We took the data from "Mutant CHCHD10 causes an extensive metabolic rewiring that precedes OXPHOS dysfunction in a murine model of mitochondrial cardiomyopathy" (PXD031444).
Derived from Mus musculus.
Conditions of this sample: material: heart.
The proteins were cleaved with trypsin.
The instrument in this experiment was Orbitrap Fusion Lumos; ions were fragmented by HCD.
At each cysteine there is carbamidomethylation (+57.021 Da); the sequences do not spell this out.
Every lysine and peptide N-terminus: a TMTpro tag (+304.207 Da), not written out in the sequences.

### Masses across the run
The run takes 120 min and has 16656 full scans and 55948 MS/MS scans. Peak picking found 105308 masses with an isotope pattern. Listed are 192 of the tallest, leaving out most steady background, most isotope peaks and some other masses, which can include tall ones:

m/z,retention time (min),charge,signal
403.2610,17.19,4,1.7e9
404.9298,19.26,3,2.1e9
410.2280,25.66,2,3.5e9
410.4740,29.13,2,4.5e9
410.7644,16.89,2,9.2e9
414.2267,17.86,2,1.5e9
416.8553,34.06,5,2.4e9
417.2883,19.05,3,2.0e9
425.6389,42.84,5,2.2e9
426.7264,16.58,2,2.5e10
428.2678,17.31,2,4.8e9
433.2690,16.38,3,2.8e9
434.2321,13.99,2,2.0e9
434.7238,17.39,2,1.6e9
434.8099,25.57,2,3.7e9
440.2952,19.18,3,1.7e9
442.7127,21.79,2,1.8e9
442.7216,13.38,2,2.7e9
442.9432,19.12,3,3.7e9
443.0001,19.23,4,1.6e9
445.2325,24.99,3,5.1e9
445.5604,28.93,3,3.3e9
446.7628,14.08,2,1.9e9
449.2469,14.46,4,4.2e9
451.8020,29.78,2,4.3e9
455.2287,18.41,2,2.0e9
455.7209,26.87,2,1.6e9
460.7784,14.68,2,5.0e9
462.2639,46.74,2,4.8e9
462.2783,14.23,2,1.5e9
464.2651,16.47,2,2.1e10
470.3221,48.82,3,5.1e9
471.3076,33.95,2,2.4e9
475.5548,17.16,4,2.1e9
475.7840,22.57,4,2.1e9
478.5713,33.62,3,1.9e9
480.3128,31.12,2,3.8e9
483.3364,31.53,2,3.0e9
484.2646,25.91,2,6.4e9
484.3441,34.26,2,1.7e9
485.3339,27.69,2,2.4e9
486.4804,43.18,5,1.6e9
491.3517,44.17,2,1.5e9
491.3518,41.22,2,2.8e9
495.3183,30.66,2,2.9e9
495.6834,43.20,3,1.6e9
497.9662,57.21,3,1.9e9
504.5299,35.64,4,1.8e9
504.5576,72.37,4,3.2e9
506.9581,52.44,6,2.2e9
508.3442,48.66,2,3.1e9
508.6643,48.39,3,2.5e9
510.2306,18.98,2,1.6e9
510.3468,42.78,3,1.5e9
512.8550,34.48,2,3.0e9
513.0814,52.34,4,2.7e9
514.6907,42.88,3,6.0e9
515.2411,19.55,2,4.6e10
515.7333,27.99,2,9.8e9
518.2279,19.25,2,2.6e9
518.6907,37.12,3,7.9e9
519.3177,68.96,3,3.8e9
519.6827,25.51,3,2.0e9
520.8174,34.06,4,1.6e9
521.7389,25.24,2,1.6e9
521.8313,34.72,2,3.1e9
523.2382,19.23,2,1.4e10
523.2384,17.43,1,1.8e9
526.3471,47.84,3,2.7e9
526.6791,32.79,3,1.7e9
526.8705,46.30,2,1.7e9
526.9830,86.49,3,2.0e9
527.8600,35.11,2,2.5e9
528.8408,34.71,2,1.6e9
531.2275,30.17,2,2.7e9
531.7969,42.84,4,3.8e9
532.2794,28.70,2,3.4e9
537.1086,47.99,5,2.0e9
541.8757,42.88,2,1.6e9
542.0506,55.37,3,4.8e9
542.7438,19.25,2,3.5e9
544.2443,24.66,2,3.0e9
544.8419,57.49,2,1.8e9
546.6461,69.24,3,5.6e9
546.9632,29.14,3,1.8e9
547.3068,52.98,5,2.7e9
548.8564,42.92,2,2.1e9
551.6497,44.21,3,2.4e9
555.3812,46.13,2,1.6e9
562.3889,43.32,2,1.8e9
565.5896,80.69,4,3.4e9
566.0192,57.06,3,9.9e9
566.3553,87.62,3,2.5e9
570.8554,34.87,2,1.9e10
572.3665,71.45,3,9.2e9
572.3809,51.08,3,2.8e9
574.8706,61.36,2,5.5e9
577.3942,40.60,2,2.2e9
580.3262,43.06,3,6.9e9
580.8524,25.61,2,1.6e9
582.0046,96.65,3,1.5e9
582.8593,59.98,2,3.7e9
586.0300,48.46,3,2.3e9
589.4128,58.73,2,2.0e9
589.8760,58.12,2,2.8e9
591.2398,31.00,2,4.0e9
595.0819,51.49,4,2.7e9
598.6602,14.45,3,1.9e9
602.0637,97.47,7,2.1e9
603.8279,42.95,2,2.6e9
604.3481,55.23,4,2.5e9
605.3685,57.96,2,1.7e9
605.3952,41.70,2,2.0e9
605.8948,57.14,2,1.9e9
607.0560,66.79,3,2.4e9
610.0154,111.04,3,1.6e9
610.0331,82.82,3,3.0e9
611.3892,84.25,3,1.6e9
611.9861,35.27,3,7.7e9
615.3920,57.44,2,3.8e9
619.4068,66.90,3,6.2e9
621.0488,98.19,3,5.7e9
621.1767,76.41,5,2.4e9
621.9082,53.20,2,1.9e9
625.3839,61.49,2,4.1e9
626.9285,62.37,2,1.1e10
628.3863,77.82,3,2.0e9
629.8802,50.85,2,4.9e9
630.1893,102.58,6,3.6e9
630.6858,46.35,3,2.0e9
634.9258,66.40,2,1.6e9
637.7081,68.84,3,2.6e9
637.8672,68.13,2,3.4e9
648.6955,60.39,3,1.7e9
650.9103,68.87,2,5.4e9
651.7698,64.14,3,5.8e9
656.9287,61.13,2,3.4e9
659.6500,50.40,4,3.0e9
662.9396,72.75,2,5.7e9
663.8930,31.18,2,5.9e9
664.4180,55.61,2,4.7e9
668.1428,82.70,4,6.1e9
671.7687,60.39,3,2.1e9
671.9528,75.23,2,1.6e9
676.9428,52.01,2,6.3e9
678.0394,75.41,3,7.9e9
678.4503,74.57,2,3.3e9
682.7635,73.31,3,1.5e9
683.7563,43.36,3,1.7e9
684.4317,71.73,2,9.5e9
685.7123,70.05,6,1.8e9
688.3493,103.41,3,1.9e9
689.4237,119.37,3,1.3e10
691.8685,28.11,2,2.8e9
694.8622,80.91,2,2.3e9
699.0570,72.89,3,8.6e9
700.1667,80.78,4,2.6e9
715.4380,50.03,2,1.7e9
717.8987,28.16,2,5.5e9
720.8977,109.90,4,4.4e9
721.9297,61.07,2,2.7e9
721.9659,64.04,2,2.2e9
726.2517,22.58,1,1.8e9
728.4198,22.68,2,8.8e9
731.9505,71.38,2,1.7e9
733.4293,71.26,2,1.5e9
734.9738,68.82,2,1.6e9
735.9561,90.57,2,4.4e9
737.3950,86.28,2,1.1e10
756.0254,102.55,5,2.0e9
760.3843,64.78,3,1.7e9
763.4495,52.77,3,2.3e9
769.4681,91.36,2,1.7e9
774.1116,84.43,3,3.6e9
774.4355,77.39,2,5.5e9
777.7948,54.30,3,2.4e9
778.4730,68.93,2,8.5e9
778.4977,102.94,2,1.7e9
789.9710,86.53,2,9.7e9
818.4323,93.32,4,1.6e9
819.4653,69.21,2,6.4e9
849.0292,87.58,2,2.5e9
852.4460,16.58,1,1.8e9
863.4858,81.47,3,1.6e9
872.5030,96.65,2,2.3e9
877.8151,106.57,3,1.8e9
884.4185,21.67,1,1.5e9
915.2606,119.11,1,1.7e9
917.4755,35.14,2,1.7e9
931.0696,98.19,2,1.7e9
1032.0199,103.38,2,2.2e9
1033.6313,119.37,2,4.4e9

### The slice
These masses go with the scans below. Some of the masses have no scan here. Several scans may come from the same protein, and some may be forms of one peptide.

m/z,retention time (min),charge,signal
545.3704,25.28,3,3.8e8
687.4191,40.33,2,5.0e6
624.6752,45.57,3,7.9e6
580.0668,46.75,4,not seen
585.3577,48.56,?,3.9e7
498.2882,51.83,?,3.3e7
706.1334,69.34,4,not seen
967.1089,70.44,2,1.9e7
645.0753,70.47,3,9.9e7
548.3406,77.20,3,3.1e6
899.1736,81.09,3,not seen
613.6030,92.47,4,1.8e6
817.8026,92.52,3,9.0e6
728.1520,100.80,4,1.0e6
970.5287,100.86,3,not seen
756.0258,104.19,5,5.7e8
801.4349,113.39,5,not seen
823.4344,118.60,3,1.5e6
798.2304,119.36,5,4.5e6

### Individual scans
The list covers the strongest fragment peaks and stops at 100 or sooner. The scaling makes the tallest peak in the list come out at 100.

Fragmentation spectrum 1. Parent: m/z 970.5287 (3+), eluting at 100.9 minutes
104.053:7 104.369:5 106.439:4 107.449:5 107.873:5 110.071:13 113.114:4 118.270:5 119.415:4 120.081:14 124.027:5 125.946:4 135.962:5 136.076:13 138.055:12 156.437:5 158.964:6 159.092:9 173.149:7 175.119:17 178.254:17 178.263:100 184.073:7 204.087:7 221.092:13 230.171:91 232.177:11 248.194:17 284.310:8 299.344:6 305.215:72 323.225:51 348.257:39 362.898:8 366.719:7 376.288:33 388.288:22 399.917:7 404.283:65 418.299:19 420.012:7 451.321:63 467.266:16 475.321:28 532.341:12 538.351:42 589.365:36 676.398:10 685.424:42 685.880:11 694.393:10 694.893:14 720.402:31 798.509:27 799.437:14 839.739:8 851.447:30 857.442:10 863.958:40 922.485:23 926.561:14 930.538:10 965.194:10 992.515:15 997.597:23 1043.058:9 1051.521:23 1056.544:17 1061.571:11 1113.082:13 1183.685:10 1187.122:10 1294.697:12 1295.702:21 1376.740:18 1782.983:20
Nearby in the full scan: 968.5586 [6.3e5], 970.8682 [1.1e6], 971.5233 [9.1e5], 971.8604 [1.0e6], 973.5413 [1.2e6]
Suggested sequence: VANMMAEGGKEWAQIFSK
Confidence: 90%
Other candidates: nothing close
Peak assignments: Imm-M = 104.053, Imm-F = 120.081, Imm-W = 159.092, whole tag = 305.215, a1 = 376.288, b1 = 404.283, y1 = 451.321, b2 = 475.321, y2 = 538.351, b3 = 589.365, internal EGGK = 676.398, y3 = 685.424, b4 = 720.402, y4 = 798.509, b10²⁺ = 799.437, b5 = 851.447, b11²⁺ = 863.958, b6 = 922.485, y5 = 926.561, b13²⁺ = 992.515, y6 = 997.597, b7 = 1051.521, b14²⁺ = 1056.544, b15²⁺ = 1113.082, y7 = 1183.685, y8-H2O = 1294.697, y8-NH3 = 1295.702

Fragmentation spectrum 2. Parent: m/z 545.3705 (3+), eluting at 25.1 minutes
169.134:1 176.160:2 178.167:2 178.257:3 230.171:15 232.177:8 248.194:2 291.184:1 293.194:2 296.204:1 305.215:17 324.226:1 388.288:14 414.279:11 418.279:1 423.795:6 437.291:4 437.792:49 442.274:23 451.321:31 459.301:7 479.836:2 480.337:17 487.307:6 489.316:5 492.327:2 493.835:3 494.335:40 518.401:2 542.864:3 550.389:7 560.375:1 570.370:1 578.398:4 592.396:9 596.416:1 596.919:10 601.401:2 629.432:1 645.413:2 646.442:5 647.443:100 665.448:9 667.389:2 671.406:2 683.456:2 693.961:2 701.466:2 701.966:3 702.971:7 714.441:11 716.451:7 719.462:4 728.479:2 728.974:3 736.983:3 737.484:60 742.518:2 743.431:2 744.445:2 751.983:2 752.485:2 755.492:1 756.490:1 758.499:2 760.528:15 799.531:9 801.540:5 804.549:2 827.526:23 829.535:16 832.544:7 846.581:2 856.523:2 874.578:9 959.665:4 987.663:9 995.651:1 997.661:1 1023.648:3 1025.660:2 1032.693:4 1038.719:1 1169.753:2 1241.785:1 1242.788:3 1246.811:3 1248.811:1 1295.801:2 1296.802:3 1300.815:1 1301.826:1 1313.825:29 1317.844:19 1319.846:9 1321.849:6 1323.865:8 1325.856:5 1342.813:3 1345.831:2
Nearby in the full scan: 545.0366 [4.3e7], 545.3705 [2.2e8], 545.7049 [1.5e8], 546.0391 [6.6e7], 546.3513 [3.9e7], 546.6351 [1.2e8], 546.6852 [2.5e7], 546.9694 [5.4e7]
Suggested sequence: unidentified

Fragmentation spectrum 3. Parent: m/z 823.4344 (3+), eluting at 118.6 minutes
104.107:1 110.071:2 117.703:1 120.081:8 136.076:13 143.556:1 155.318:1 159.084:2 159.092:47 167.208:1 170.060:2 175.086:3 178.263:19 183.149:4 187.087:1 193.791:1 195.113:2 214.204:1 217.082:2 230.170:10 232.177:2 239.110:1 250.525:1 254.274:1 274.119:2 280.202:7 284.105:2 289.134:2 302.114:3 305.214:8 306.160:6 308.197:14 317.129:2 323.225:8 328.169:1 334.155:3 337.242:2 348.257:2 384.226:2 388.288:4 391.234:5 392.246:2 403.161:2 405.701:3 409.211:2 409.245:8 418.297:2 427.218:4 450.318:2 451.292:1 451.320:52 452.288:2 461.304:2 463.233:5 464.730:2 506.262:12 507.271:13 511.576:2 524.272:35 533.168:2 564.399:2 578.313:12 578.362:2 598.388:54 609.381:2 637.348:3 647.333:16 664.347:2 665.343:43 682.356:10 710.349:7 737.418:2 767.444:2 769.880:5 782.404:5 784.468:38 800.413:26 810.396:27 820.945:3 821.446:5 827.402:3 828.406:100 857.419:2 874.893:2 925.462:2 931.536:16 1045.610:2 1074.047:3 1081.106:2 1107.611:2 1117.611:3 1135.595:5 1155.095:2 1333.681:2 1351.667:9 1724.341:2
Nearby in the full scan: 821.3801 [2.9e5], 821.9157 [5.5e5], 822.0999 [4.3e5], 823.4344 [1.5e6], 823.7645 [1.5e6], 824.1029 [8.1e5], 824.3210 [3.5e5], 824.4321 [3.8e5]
Suggested sequence: SDASYPPITDWFWFK
Confidence: 99%
Other candidates: nothing close
Peak assignments: Imm-F = 120.081, Imm-Y = 136.076, Imm-W = 159.092, internal PP = 195.113, internal TD = 217.082, internal DW-CO = 274.119, internal DW = 302.114, whole tag = 305.214, internal WF-CO = 306.160, internal PPI = 308.197, internal WF = 334.155, y3-NH3²⁺ = 384.226, b1 = 392.246, internal TDW = 403.161, internal PPIT = 409.245, internal PITD = 427.218, y1 = 451.320, b2 = 507.271, internal PPITD = 524.272, b3 = 578.313, y2 = 598.388, a4 = 637.348, b4-H2O = 647.333, b4 = 665.343, internal PPITDW = 710.349, y3-NH3 = 767.444, y3 = 784.468, a5 = 800.413, b5-H2O = 810.396, y10²⁺ = 820.945, y10²⁺ iso1 = 821.446, b5 = 828.406, b6 = 925.462, y4 = 931.536, y5 = 1117.611, b8 = 1135.595, y7 = 1333.681, b10 = 1351.667

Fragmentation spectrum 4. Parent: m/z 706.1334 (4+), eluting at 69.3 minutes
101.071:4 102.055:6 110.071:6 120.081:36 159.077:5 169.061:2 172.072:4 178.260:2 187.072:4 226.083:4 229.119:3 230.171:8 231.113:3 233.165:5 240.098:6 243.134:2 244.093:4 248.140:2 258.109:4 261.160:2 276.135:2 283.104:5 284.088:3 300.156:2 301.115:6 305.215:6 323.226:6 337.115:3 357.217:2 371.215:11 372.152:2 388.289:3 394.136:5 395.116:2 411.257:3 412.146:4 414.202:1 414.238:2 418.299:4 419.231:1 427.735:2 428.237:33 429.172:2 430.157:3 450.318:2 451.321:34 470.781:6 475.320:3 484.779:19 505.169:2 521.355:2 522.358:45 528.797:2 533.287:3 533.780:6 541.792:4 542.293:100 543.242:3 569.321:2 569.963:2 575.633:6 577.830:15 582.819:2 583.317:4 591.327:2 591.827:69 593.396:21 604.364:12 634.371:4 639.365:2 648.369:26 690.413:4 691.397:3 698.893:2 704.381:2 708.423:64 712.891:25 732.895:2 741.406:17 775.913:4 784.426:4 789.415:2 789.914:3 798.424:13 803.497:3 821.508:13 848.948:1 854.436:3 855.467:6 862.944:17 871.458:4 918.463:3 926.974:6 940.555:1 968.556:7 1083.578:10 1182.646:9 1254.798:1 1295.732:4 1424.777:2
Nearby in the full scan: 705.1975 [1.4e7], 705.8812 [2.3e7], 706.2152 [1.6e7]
Suggested sequence: LGEHNIDVLEGGEQFIDAEK
Confidence: 85%
Other candidates: other (15%)
Peak assignments: Imm-Q = 101.071, Imm-E = 102.055, Imm-H = 110.071, Imm-F = 120.081, internal GE-CO = 159.077, internal GE-H2O = 169.061, internal GE = 187.072, internal EGG-H2O = 226.083, internal ID = 229.119, internal FI-CO = 233.165, internal EQ-H2O = 240.098, internal LE = 243.134, internal EGG = 244.093, internal QF-CO = 248.140, internal EQ = 258.109, internal FI = 261.160, internal QF = 276.135, internal LEG = 300.156, whole tag = 305.215, b4²⁺ = 371.215, internal GGEQ = 372.152, b1 = 418.299, b5-H2O²⁺ = 419.231, b5²⁺ = 428.237, y1 = 451.321, b2 = 475.320, b6²⁺ = 484.779, b7-H2O²⁺ = 533.287, b7-NH3²⁺ = 533.780, b7²⁺ = 542.293, y7²⁺ = 577.830, b8-H2O²⁺ = 582.819, b8-NH3²⁺ = 583.317, b8²⁺ = 591.827, b3 = 604.364, y3-NH3 = 634.371, b9-H2O²⁺ = 639.365, b9²⁺ = 648.369, b10-NH3²⁺ = 704.381, b10²⁺ = 712.891, b11-NH3²⁺ = 732.895, b11²⁺ = 741.406, b5 = 855.467, a6 = 940.555, b6 = 968.556, b7 = 1083.578, b8 = 1182.646, b9 = 1295.732, b10 = 1424.777

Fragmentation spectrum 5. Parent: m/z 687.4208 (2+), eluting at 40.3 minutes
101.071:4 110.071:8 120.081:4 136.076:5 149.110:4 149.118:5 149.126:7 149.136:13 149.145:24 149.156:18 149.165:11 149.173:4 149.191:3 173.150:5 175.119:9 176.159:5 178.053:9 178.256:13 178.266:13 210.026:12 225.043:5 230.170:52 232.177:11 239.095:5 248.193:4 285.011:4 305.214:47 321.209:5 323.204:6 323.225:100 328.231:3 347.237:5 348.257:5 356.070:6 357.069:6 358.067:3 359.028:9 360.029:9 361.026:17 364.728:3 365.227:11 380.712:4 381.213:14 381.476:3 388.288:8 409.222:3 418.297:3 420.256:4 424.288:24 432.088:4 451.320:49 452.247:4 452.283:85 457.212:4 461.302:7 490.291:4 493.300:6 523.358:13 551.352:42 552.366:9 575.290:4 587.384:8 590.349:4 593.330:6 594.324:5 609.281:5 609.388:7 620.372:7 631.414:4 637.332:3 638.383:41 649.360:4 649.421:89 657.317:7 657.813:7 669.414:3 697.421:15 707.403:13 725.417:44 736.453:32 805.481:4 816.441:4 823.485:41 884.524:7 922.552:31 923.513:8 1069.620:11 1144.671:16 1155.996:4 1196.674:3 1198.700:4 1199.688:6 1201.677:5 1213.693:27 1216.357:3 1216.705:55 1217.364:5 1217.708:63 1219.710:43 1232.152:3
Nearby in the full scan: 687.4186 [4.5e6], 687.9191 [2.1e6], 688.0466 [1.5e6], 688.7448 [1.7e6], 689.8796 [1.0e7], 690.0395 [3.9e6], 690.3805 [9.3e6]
Suggested sequence: FVSSPTK
Confidence: 99%
Other candidates: nothing close
Peak assignments: Imm-F = 120.081, whole tag = 305.214, a1 = 424.288, y1 = 451.320, b1 = 452.283, a2 = 523.358, b2 = 551.352, y2 = 552.366, b3-H2O = 620.372, y3-H2O = 631.414, b3 = 638.383, y3 = 649.421, a4 = 697.421, b4-H2O = 707.403, b4 = 725.417, y4 = 736.453, y5-H2O = 805.481, y5 = 823.485, y6 = 922.552, b6 = 923.513

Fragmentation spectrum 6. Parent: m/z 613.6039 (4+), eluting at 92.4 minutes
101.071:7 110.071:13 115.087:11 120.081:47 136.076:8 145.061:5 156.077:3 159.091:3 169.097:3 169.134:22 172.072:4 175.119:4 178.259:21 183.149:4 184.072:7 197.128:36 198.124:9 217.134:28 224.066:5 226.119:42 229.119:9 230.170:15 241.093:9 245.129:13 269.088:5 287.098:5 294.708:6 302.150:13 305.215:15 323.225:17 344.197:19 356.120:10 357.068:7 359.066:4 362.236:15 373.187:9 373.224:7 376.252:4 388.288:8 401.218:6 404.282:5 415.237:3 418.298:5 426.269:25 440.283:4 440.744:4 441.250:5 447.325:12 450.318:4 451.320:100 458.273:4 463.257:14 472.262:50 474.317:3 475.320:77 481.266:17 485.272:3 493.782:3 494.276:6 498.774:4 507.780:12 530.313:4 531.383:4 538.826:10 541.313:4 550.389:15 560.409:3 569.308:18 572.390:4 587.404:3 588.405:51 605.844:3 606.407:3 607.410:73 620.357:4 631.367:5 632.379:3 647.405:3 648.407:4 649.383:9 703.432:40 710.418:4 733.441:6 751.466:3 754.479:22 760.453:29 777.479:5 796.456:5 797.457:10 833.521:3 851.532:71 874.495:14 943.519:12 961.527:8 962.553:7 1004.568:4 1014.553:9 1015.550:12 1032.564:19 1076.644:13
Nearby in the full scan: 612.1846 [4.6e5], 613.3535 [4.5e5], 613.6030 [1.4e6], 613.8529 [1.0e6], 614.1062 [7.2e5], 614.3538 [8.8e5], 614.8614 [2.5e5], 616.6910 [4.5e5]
Suggested sequence: GILDGNSAPVFPQPFGVK
Confidence: 99%
Other candidates: nothing close
Peak assignments: Imm-Q = 101.071, Imm-F = 120.081, internal AP = 169.097, internal PV-CO = 169.134, internal GN = 172.072, internal PV = 197.128, internal PQ-CO = 198.124, internal FP-CO = 217.134, internal PQ = 226.119, internal LD = 229.119, internal FP = 245.129, internal DGN = 287.098, internal PFG = 302.150, whole tag = 305.215, internal PVF = 344.197, b1 = 362.236, internal FPQ = 373.187, internal PFGV = 401.218, internal APVF = 415.237, y5²⁺ = 426.269, internal PVFP = 441.250, a2 = 447.325, y1 = 451.320, b2 = 475.320, y7-NH3²⁺ = 530.313, y7²⁺ = 538.826, y2 = 550.389, a3 = 560.409, internal PVFPQ = 569.308, b3 = 588.405, y3 = 607.410, b4 = 703.432, y10²⁺ = 710.418, y4 = 754.479, b5 = 760.453, y5 = 851.532, b6 = 874.495, b7-H2O = 943.519, b7 = 961.527, a8 = 1004.568, b8-H2O = 1014.553, b8 = 1032.564, y7 = 1076.644

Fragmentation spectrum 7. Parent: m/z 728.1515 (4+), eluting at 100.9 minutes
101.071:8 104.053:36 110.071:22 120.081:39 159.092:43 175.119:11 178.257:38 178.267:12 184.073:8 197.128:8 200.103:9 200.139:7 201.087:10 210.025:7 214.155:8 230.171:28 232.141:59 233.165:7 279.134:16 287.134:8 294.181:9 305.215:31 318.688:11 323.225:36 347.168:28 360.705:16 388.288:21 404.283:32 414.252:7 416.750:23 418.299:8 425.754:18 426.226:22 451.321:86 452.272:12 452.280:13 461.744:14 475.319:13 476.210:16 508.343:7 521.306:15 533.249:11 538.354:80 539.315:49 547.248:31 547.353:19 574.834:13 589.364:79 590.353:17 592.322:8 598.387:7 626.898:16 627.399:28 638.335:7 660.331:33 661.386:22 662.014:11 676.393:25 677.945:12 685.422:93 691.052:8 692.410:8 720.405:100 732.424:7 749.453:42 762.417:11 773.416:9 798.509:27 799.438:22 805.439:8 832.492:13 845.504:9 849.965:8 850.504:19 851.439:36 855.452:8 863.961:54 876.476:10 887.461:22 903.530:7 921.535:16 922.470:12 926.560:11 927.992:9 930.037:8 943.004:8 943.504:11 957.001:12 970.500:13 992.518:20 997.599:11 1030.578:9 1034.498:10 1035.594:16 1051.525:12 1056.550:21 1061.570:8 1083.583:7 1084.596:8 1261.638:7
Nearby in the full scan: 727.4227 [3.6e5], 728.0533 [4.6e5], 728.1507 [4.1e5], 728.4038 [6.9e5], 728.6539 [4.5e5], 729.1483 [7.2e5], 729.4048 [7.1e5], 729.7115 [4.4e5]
The same neutral mass as scan 1, at another charge and at about the same time. Shared peaks include scan 1's b13²⁺, b14²⁺, y1, y2, y3, y4, y5 and y6.
Suggested sequence: VANMMAEGGKEWAQIFSK
Confidence: 99%
Other candidates: nothing close
Peak assignments: Imm-Q = 101.071, Imm-M = 104.053, Imm-F = 120.081, Imm-W = 159.092, internal AQ = 200.103, internal AE = 201.087, whole tag = 305.215, b1 = 404.283, y1 = 451.321, b2 = 475.319, y2 = 538.354, internal GGK = 547.353, b3 = 589.364, internal EGGK = 676.393, y3 = 685.422, a4 = 692.410, b4 = 720.405, y4 = 798.509, b10²⁺ = 799.438, b5 = 851.439, b11-NH3²⁺ = 855.452, b11²⁺ = 863.961, y5 = 926.560, y11²⁺ = 930.037, b12²⁺ = 957.001, b13²⁺ = 992.518, y6 = 997.599, b7-NH3 = 1034.498, b7 = 1051.525, b14²⁺ = 1056.550

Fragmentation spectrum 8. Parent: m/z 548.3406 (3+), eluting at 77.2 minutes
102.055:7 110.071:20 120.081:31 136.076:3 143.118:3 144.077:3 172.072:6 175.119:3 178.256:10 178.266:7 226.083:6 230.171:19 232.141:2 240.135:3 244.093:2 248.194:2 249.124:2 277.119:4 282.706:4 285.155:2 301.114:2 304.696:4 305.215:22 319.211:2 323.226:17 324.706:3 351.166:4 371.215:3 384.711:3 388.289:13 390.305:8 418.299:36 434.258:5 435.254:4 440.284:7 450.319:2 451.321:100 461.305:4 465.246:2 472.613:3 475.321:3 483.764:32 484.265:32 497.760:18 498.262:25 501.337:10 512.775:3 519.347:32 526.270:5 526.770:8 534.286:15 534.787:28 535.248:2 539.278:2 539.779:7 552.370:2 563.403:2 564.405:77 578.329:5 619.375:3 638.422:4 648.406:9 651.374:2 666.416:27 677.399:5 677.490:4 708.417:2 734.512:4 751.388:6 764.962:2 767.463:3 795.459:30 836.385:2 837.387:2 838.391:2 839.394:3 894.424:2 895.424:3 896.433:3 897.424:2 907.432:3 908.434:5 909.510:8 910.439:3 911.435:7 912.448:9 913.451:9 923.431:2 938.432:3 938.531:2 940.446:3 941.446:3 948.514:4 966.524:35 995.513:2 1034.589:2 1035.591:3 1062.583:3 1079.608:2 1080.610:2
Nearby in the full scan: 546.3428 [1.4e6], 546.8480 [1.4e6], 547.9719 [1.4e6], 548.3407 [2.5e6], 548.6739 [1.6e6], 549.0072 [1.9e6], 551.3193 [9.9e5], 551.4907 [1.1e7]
Suggested sequence: LTFENGLLK
Confidence: 99%
Other candidates: nothing close
Peak assignments: Imm-E = 102.055, Imm-F = 120.081, internal NG-CO = 144.077, internal NG = 172.072, internal EN-H2O = 226.083, internal EN = 244.093, internal TF = 249.124, internal FE = 277.119, y2²⁺ = 282.706, internal NGL = 285.155, internal ENG = 301.114, whole tag = 305.215, a1 = 390.305, b1 = 418.299, y1 = 451.321, b2-H2O = 501.337, b2 = 519.347, y2 = 564.405, a3 = 638.422, b3-H2O = 648.406, b3 = 666.416, y3 = 677.490, y4 = 734.512, a4 = 767.463, b4 = 795.459, b5 = 909.510, a6 = 938.531, b6-H2O = 948.514, b6 = 966.524, b7-NH3 = 1062.583, b7 = 1079.608, b7 iso1 = 1080.610

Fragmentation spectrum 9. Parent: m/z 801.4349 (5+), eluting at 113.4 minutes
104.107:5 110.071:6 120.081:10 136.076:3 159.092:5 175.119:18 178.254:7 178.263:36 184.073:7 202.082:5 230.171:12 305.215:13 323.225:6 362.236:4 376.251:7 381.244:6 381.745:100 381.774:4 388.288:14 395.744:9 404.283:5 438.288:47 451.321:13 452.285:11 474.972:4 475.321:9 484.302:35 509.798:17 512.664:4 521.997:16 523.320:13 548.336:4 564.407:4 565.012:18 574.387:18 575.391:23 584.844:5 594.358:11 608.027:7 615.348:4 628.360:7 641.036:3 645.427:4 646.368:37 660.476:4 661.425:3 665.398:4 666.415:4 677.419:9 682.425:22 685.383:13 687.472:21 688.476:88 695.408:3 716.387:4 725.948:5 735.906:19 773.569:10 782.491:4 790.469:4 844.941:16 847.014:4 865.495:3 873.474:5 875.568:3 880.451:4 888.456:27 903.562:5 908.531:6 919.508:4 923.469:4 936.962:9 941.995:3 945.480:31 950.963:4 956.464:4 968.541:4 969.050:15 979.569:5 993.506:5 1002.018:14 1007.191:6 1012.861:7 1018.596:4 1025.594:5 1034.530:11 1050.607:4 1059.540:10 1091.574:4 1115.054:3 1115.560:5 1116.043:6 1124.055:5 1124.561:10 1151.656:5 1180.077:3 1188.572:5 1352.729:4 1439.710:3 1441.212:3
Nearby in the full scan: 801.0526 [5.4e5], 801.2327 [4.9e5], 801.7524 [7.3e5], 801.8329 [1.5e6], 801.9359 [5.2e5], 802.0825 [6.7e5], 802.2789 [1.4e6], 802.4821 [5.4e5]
Suggested sequence: AFAM[Oxidation]IIDKLEEDINSSMTNSTAASRPPVTLR
Confidence: 90%
Other candidates: nothing close
Peak assignments: Imm-F = 120.081, y1 = 175.119, whole tag = 305.215, b1 = 376.251, b2 = 523.320, y11²⁺ = 584.844, b3 = 594.358, y12²⁺ = 628.360, internal IDK = 661.425, y6-NH3 = 665.398, y6 = 682.425, y13²⁺ = 685.383, y14²⁺ = 735.906, y16²⁺ = 844.941, y17²⁺ = 888.456, b6-CH4SO = 903.562, y8-NH3 = 908.531, y18-NH3²⁺ = 936.962, y18²⁺ = 945.480, y9-NH3 = 979.569, y19-NH3²⁺ = 993.506, y19²⁺ = 1002.018, y25³⁺ = 1012.861, b7-CH4SO = 1018.596, y10-NH3 = 1050.607, y20²⁺ = 1059.540, y21-H2O²⁺ = 1115.054, y21-H2O²⁺ iso1 = 1115.560, y21²⁺ = 1124.055, y21²⁺ iso1 = 1124.561, y11-NH3 = 1151.656, y22²⁺ = 1188.572, y13-NH3 = 1352.729

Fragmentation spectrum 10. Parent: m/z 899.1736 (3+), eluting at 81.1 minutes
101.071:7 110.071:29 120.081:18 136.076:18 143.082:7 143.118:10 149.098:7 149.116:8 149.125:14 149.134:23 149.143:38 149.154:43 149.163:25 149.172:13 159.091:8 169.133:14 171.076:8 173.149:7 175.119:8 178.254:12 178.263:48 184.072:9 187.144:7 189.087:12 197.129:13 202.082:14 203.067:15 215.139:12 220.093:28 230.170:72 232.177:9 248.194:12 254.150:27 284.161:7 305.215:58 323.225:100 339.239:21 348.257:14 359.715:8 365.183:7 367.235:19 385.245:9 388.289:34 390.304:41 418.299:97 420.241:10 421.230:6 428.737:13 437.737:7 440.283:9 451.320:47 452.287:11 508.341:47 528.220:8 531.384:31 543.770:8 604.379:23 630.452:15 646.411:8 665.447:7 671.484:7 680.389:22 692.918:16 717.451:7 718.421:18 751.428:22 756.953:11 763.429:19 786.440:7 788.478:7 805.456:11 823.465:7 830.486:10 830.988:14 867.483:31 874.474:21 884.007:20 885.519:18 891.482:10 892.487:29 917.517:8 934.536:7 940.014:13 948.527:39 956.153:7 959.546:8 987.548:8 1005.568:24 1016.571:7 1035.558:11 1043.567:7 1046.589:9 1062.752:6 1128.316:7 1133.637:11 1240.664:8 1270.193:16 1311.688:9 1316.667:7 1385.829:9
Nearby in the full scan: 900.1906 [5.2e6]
Suggested sequence: no confident match

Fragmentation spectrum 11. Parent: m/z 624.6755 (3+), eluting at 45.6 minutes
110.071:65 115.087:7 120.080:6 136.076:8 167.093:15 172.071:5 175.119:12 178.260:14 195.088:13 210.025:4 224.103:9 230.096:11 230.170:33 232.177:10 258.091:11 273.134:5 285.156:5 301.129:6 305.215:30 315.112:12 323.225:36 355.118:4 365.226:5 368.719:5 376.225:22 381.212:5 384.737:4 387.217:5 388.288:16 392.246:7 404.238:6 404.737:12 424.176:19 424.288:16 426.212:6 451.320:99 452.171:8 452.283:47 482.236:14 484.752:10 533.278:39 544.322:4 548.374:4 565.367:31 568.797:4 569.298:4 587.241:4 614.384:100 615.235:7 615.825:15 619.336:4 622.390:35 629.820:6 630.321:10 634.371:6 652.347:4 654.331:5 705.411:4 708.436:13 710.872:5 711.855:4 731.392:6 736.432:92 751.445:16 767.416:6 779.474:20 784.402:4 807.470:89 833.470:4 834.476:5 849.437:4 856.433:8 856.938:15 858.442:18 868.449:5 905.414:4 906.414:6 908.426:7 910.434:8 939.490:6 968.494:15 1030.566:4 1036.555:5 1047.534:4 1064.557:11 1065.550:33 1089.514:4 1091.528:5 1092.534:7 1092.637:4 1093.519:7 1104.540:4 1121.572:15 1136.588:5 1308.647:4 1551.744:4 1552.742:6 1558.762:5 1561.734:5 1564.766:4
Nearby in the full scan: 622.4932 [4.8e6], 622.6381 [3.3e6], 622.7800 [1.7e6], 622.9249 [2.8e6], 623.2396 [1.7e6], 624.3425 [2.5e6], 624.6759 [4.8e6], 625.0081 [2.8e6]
Suggested sequence: FLGNAPCGHYK
Confidence: 99%
Other candidates: nothing close
Peak assignments: Imm-H = 110.071, Imm-F = 120.080, Imm-Y = 136.076, internal GH-CO = 167.093, internal GN = 172.071, internal GH = 195.088, internal PC-CO = 230.096, internal PC = 258.091, internal HY-CO = 273.134, internal LGN = 285.156, internal HY = 301.129, whole tag = 305.215, internal PCG = 315.112, internal CGH = 355.118, y3²⁺ = 376.225, y4²⁺ = 404.737, a1 = 424.288, y1 = 451.320, internal PCGH = 452.171, b1 = 452.283, y5²⁺ = 484.752, y6²⁺ = 533.278, b2 = 565.367, y7²⁺ = 568.797, y7²⁺ iso1 = 569.298, y2 = 614.384, internal PCGHY = 615.235, b3 = 622.390, b9²⁺ = 629.820, y9²⁺ = 654.331, a4 = 708.436, y10²⁺ = 710.872, b4 = 736.432, y3 = 751.445, a5 = 779.474, b5 = 807.470, y5 = 968.494, a7 = 1036.555, b7-NH3 = 1047.534, b7 = 1064.557, y6 = 1065.550, b8-NH3 = 1104.540, b8 = 1121.572, y7 = 1136.588

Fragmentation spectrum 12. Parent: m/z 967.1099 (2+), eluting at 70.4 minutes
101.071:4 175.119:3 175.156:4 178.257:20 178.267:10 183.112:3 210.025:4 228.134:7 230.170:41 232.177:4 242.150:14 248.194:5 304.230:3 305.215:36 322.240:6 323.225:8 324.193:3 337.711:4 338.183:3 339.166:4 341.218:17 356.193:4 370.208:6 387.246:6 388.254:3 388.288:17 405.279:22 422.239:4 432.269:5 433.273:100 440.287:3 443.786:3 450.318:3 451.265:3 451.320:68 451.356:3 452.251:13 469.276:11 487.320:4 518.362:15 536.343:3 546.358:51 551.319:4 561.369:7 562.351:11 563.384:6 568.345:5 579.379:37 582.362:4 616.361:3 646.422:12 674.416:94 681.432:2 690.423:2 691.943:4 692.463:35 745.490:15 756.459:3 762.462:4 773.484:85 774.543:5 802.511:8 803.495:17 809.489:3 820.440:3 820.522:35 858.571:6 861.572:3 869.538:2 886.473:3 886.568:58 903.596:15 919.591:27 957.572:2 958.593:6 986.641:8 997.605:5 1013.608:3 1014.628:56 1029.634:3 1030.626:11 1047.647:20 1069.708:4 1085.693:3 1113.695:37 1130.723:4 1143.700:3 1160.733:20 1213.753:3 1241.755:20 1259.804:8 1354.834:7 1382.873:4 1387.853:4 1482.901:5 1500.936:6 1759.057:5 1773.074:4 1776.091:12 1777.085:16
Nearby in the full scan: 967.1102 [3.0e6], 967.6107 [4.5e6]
Suggested sequence: QIQVLQVQLQK
Confidence: 99%
Other candidates: nothing close
Peak assignments: Imm-Q = 101.071, internal QV = 228.134, internal IQ = 242.150, whole tag = 305.215, internal IQV = 341.218, internal QVQ = 356.193, internal QLQ = 370.208, a1 = 405.279, b1 = 433.273, internal VLQV = 440.287, y1 = 451.320, internal QVLQ = 469.276, a2 = 518.362, b2 = 546.358, y2-H2O = 561.369, y2-NH3 = 562.351, y2 = 579.379, a3 = 646.422, b3 = 674.416, y3 = 692.463, a4 = 745.490, b4-NH3 = 756.459, b4 = 773.484, y4-H2O = 802.511, y4-NH3 = 803.495, y4 = 820.522, a5 = 858.571, b5-NH3 = 869.538, b5 = 886.568, y5 = 919.591, precursor-NH3²⁺ = 958.593, b6-NH3 = 997.605, b6 = 1014.628, y6-NH3 = 1030.626, y6 = 1047.647, a7 = 1085.693, b7 = 1113.695, y7-NH3 = 1143.700, y7 = 1160.733, a8 = 1213.753, b8 = 1241.755, y8 = 1259.804, b9 = 1354.834, y9 = 1387.853, b10 = 1482.901, y10 = 1500.936

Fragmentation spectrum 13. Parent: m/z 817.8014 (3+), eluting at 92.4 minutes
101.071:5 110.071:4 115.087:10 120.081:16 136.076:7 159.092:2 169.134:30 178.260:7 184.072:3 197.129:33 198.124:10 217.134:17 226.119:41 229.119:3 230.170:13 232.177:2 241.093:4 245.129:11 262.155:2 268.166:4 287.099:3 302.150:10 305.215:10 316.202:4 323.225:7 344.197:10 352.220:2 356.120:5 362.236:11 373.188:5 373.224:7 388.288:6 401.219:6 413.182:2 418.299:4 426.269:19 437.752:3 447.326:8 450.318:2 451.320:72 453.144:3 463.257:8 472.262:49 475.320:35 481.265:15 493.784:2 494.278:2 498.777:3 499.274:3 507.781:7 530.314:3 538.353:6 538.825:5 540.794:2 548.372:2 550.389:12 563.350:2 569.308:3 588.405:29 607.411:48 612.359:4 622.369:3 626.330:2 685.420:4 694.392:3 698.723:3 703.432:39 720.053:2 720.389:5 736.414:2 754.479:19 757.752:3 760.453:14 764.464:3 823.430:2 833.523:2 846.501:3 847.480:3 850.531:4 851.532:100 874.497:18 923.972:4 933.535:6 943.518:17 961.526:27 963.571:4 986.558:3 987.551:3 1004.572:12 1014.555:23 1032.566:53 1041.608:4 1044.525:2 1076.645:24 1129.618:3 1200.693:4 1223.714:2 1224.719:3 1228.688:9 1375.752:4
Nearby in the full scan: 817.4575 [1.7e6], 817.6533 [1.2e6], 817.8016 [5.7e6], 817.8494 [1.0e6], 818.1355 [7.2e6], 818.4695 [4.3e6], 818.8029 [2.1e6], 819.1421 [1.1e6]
The same neutral mass as scan 6, in a different charge state and at about the same time. The peaks in common include that scan's y1, y2, y3, y4, y5, y5²⁺, y7 and y7²⁺.
Suggested sequence: GILDGNSAPVFPQPFGVK
Confidence: 99%
Other candidates: nothing close
Peak assignments: Imm-Q = 101.071, Imm-F = 120.081, internal PV-CO = 169.134, internal PV = 197.129, internal PQ-CO = 198.124, internal FP-CO = 217.134, internal PQ = 226.119, internal LD = 229.119, internal FP = 245.129, internal APV = 268.166, internal DGN = 287.099, internal PFG = 302.150, whole tag = 305.215, internal PVF = 344.197, b1 = 362.236, internal FPQ = 373.188, internal PFGV = 401.219, y5²⁺ = 426.269, a2 = 447.326, y1 = 451.320, b2 = 475.320, y7-NH3²⁺ = 530.314, y7²⁺ = 538.825, y2 = 550.389, internal PVFPQ = 569.308, b3 = 588.405, y3 = 607.411, y8²⁺ = 612.359, internal PQPFGV = 626.330, b4-H2O = 685.420, b4 = 703.432, y4 = 754.479, b5 = 760.453, a6 = 846.501, y5 = 851.532, b6 = 874.497, a7 = 933.535, b7-H2O = 943.518, b7 = 961.526, a8 = 1004.572, b8-H2O = 1014.555, b8 = 1032.566, y7 = 1076.645, b9 = 1129.618, a10 = 1200.693, y8 = 1223.714, y8 iso1 = 1224.719, b10 = 1228.688, b11 = 1375.752

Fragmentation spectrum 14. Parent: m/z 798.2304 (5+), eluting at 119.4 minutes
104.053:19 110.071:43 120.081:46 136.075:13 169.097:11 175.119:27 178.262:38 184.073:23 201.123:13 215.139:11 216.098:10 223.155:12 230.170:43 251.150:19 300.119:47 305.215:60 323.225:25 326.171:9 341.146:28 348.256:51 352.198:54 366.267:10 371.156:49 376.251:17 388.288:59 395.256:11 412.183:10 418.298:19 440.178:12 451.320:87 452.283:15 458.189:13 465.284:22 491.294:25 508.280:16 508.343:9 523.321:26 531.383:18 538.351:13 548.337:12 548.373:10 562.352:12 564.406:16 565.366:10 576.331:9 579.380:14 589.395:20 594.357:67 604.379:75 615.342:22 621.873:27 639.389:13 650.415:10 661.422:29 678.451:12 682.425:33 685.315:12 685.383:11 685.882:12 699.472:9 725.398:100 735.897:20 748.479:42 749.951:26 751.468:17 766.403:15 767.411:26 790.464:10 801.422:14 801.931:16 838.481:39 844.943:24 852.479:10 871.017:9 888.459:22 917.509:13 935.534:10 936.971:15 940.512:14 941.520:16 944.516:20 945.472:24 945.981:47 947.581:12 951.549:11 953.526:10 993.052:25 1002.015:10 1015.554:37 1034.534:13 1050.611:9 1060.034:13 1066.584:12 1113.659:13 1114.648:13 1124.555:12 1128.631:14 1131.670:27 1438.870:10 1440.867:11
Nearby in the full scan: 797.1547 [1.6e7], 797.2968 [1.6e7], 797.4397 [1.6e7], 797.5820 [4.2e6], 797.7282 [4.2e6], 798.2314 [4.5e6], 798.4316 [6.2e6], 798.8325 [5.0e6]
Relative to scan 9, this peptide measures about 16.02 Da lighter. The peaks in common include that scan's y1, y6, y13²⁺, y14²⁺, y16²⁺, y17²⁺, y18²⁺ and y19²⁺.
Suggested sequence: AFAMIIDKLEEDINSSMTNSTAASRPPVTLR
Confidence: 99%
Other candidates: nothing close
Peak assignments: Imm-M = 104.053, Imm-F = 120.081, y1 = 175.119, whole tag = 305.215, a1 = 348.256, b1 = 376.251, b2 = 523.321, y11-NH3²⁺ = 576.331, b3 = 594.357, internal IDK = 661.422, y6 = 682.425, y13²⁺ = 685.383, y13²⁺ iso1 = 685.882, b4 = 725.398, y14²⁺ = 735.897, b8²⁺ = 749.951, internal DKLE = 790.464, y15²⁺ = 801.422, y15²⁺ iso1 = 801.931, b5 = 838.481, y16²⁺ = 844.943, b10²⁺ = 871.017, y17²⁺ = 888.459, b11²⁺ = 935.534, y18-NH3²⁺ = 936.971, y18²⁺ = 945.472, y18²⁺ iso1 = 945.981, b6 = 951.549, b12²⁺ = 993.052, y19²⁺ = 1002.015, y10-NH3 = 1050.611, b7 = 1066.584

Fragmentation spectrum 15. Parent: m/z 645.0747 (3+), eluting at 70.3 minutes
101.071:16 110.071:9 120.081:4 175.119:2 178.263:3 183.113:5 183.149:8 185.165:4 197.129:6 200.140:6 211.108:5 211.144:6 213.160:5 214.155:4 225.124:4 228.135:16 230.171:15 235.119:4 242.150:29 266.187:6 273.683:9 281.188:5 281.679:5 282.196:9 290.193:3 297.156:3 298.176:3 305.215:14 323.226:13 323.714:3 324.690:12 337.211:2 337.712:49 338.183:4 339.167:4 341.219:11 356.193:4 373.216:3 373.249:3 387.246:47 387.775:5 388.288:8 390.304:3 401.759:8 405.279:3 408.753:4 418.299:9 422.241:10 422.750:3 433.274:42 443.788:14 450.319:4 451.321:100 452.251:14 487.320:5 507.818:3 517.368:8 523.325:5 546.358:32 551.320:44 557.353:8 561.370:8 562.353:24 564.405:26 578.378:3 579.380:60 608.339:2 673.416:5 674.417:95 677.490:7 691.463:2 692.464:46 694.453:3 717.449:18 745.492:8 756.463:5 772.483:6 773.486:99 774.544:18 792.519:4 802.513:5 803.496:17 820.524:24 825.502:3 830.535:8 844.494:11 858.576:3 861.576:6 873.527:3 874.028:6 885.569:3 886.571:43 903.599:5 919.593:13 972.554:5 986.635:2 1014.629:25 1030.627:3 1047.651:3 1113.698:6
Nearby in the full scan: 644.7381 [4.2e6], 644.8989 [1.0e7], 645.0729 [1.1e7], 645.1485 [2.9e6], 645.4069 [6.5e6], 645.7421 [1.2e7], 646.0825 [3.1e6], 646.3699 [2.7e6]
The same neutral mass as scan 12, at another charge and at about the same time. Shared peaks include scan 12's b6, b7, y1, y2, y3, y4, y5 and y6.
Suggested sequence: QIQVLQVQLQK
Confidence: 99%
Other candidates: nothing close
Peak assignments: Imm-Q = 101.071, internal VL-CO = 185.165, internal QV-CO = 200.140, internal VL = 213.160, internal IQ-CO = 214.155, internal QV = 228.135, internal IQ = 242.150, y2-NH3²⁺ = 281.679, y2²⁺ = 290.193, whole tag = 305.215, internal IQV = 341.219, internal QVQ = 356.193, a1 = 405.279, b1 = 433.274, y1 = 451.321, b2 = 546.358, y2-H2O = 561.370, y2-NH3 = 562.353, y2 = 579.380, b3 = 674.417, y3 = 692.464, a4 = 745.492, b4-NH3 = 756.463, b4 = 773.486, y4-H2O = 802.513, y4-NH3 = 803.496, y4 = 820.524, a5 = 858.576, b5 = 886.571, y5 = 919.593, a6 = 986.635, b6 = 1014.629, y6-NH3 = 1030.627, y6 = 1047.651, b7 = 1113.698

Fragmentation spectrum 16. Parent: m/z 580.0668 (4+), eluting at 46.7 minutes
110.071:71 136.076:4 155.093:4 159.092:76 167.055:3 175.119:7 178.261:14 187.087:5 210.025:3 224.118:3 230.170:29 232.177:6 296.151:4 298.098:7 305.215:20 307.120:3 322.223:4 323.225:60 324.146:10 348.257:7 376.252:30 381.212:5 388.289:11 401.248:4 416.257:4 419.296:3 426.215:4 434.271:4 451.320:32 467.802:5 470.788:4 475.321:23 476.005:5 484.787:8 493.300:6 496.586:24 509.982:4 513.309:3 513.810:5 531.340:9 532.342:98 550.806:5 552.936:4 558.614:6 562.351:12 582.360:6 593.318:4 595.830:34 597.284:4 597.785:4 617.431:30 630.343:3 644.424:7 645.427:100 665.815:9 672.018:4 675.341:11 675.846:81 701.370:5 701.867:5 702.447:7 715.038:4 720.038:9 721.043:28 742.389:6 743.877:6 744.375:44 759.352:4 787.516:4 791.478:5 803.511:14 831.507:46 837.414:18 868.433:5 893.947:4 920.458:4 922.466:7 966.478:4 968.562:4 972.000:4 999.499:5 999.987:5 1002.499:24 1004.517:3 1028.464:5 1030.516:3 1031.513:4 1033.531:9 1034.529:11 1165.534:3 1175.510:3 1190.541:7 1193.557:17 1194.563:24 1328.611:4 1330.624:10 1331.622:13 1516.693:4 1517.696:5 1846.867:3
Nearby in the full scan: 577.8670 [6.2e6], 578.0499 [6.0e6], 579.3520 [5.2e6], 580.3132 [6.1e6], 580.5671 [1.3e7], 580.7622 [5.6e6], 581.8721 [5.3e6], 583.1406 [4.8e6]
Suggested sequence: unassigned

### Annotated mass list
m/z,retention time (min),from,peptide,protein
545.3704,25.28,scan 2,not assigned,-
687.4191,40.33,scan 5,FVSSPTK,Igf2r
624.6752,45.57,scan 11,FLGNAPCGHYK,Mrpl46
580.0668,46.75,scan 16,not assigned,-
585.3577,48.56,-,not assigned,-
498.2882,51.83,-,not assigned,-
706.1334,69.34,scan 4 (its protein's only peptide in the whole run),LGEHNIDVLEGGEQFIDAEK,RIKEN cDNA 1810009J06 gene (Q9CPN7) (rests on one peptide)
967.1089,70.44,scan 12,QIQVLQVQLQK,Slmap
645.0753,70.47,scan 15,QIQVLQVQLQK,Slmap
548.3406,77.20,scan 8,LTFENGLLK,Igf2r
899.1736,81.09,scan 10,not assigned,-
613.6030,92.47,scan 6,GILDGNSAPVFPQPFGVK,Adprh
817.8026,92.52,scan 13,GILDGNSAPVFPQPFGVK,Adprh
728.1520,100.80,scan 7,VANMMAEGGKEWAQIFSK,Plbd1
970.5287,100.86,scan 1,VANMMAEGGKEWAQIFSK,Plbd1
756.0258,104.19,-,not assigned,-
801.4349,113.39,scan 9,AFAM[Oxidation]IIDKLEEDINSSMTNSTAASRPPVTLR,Pcbp1
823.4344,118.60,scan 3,SDASYPPITDWFWFK,Bsg
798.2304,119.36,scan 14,AFAMIIDKLEEDINSSMTNSTAASRPPVTLR,Pcbp1

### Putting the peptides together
- Scans 5 and 8: 2 peptides of Cation-independent mannose-6-phosphate receptor (Igf2r, Q07113). These scans cover residues 545-551 and 1295-1303 of its 2483 residues.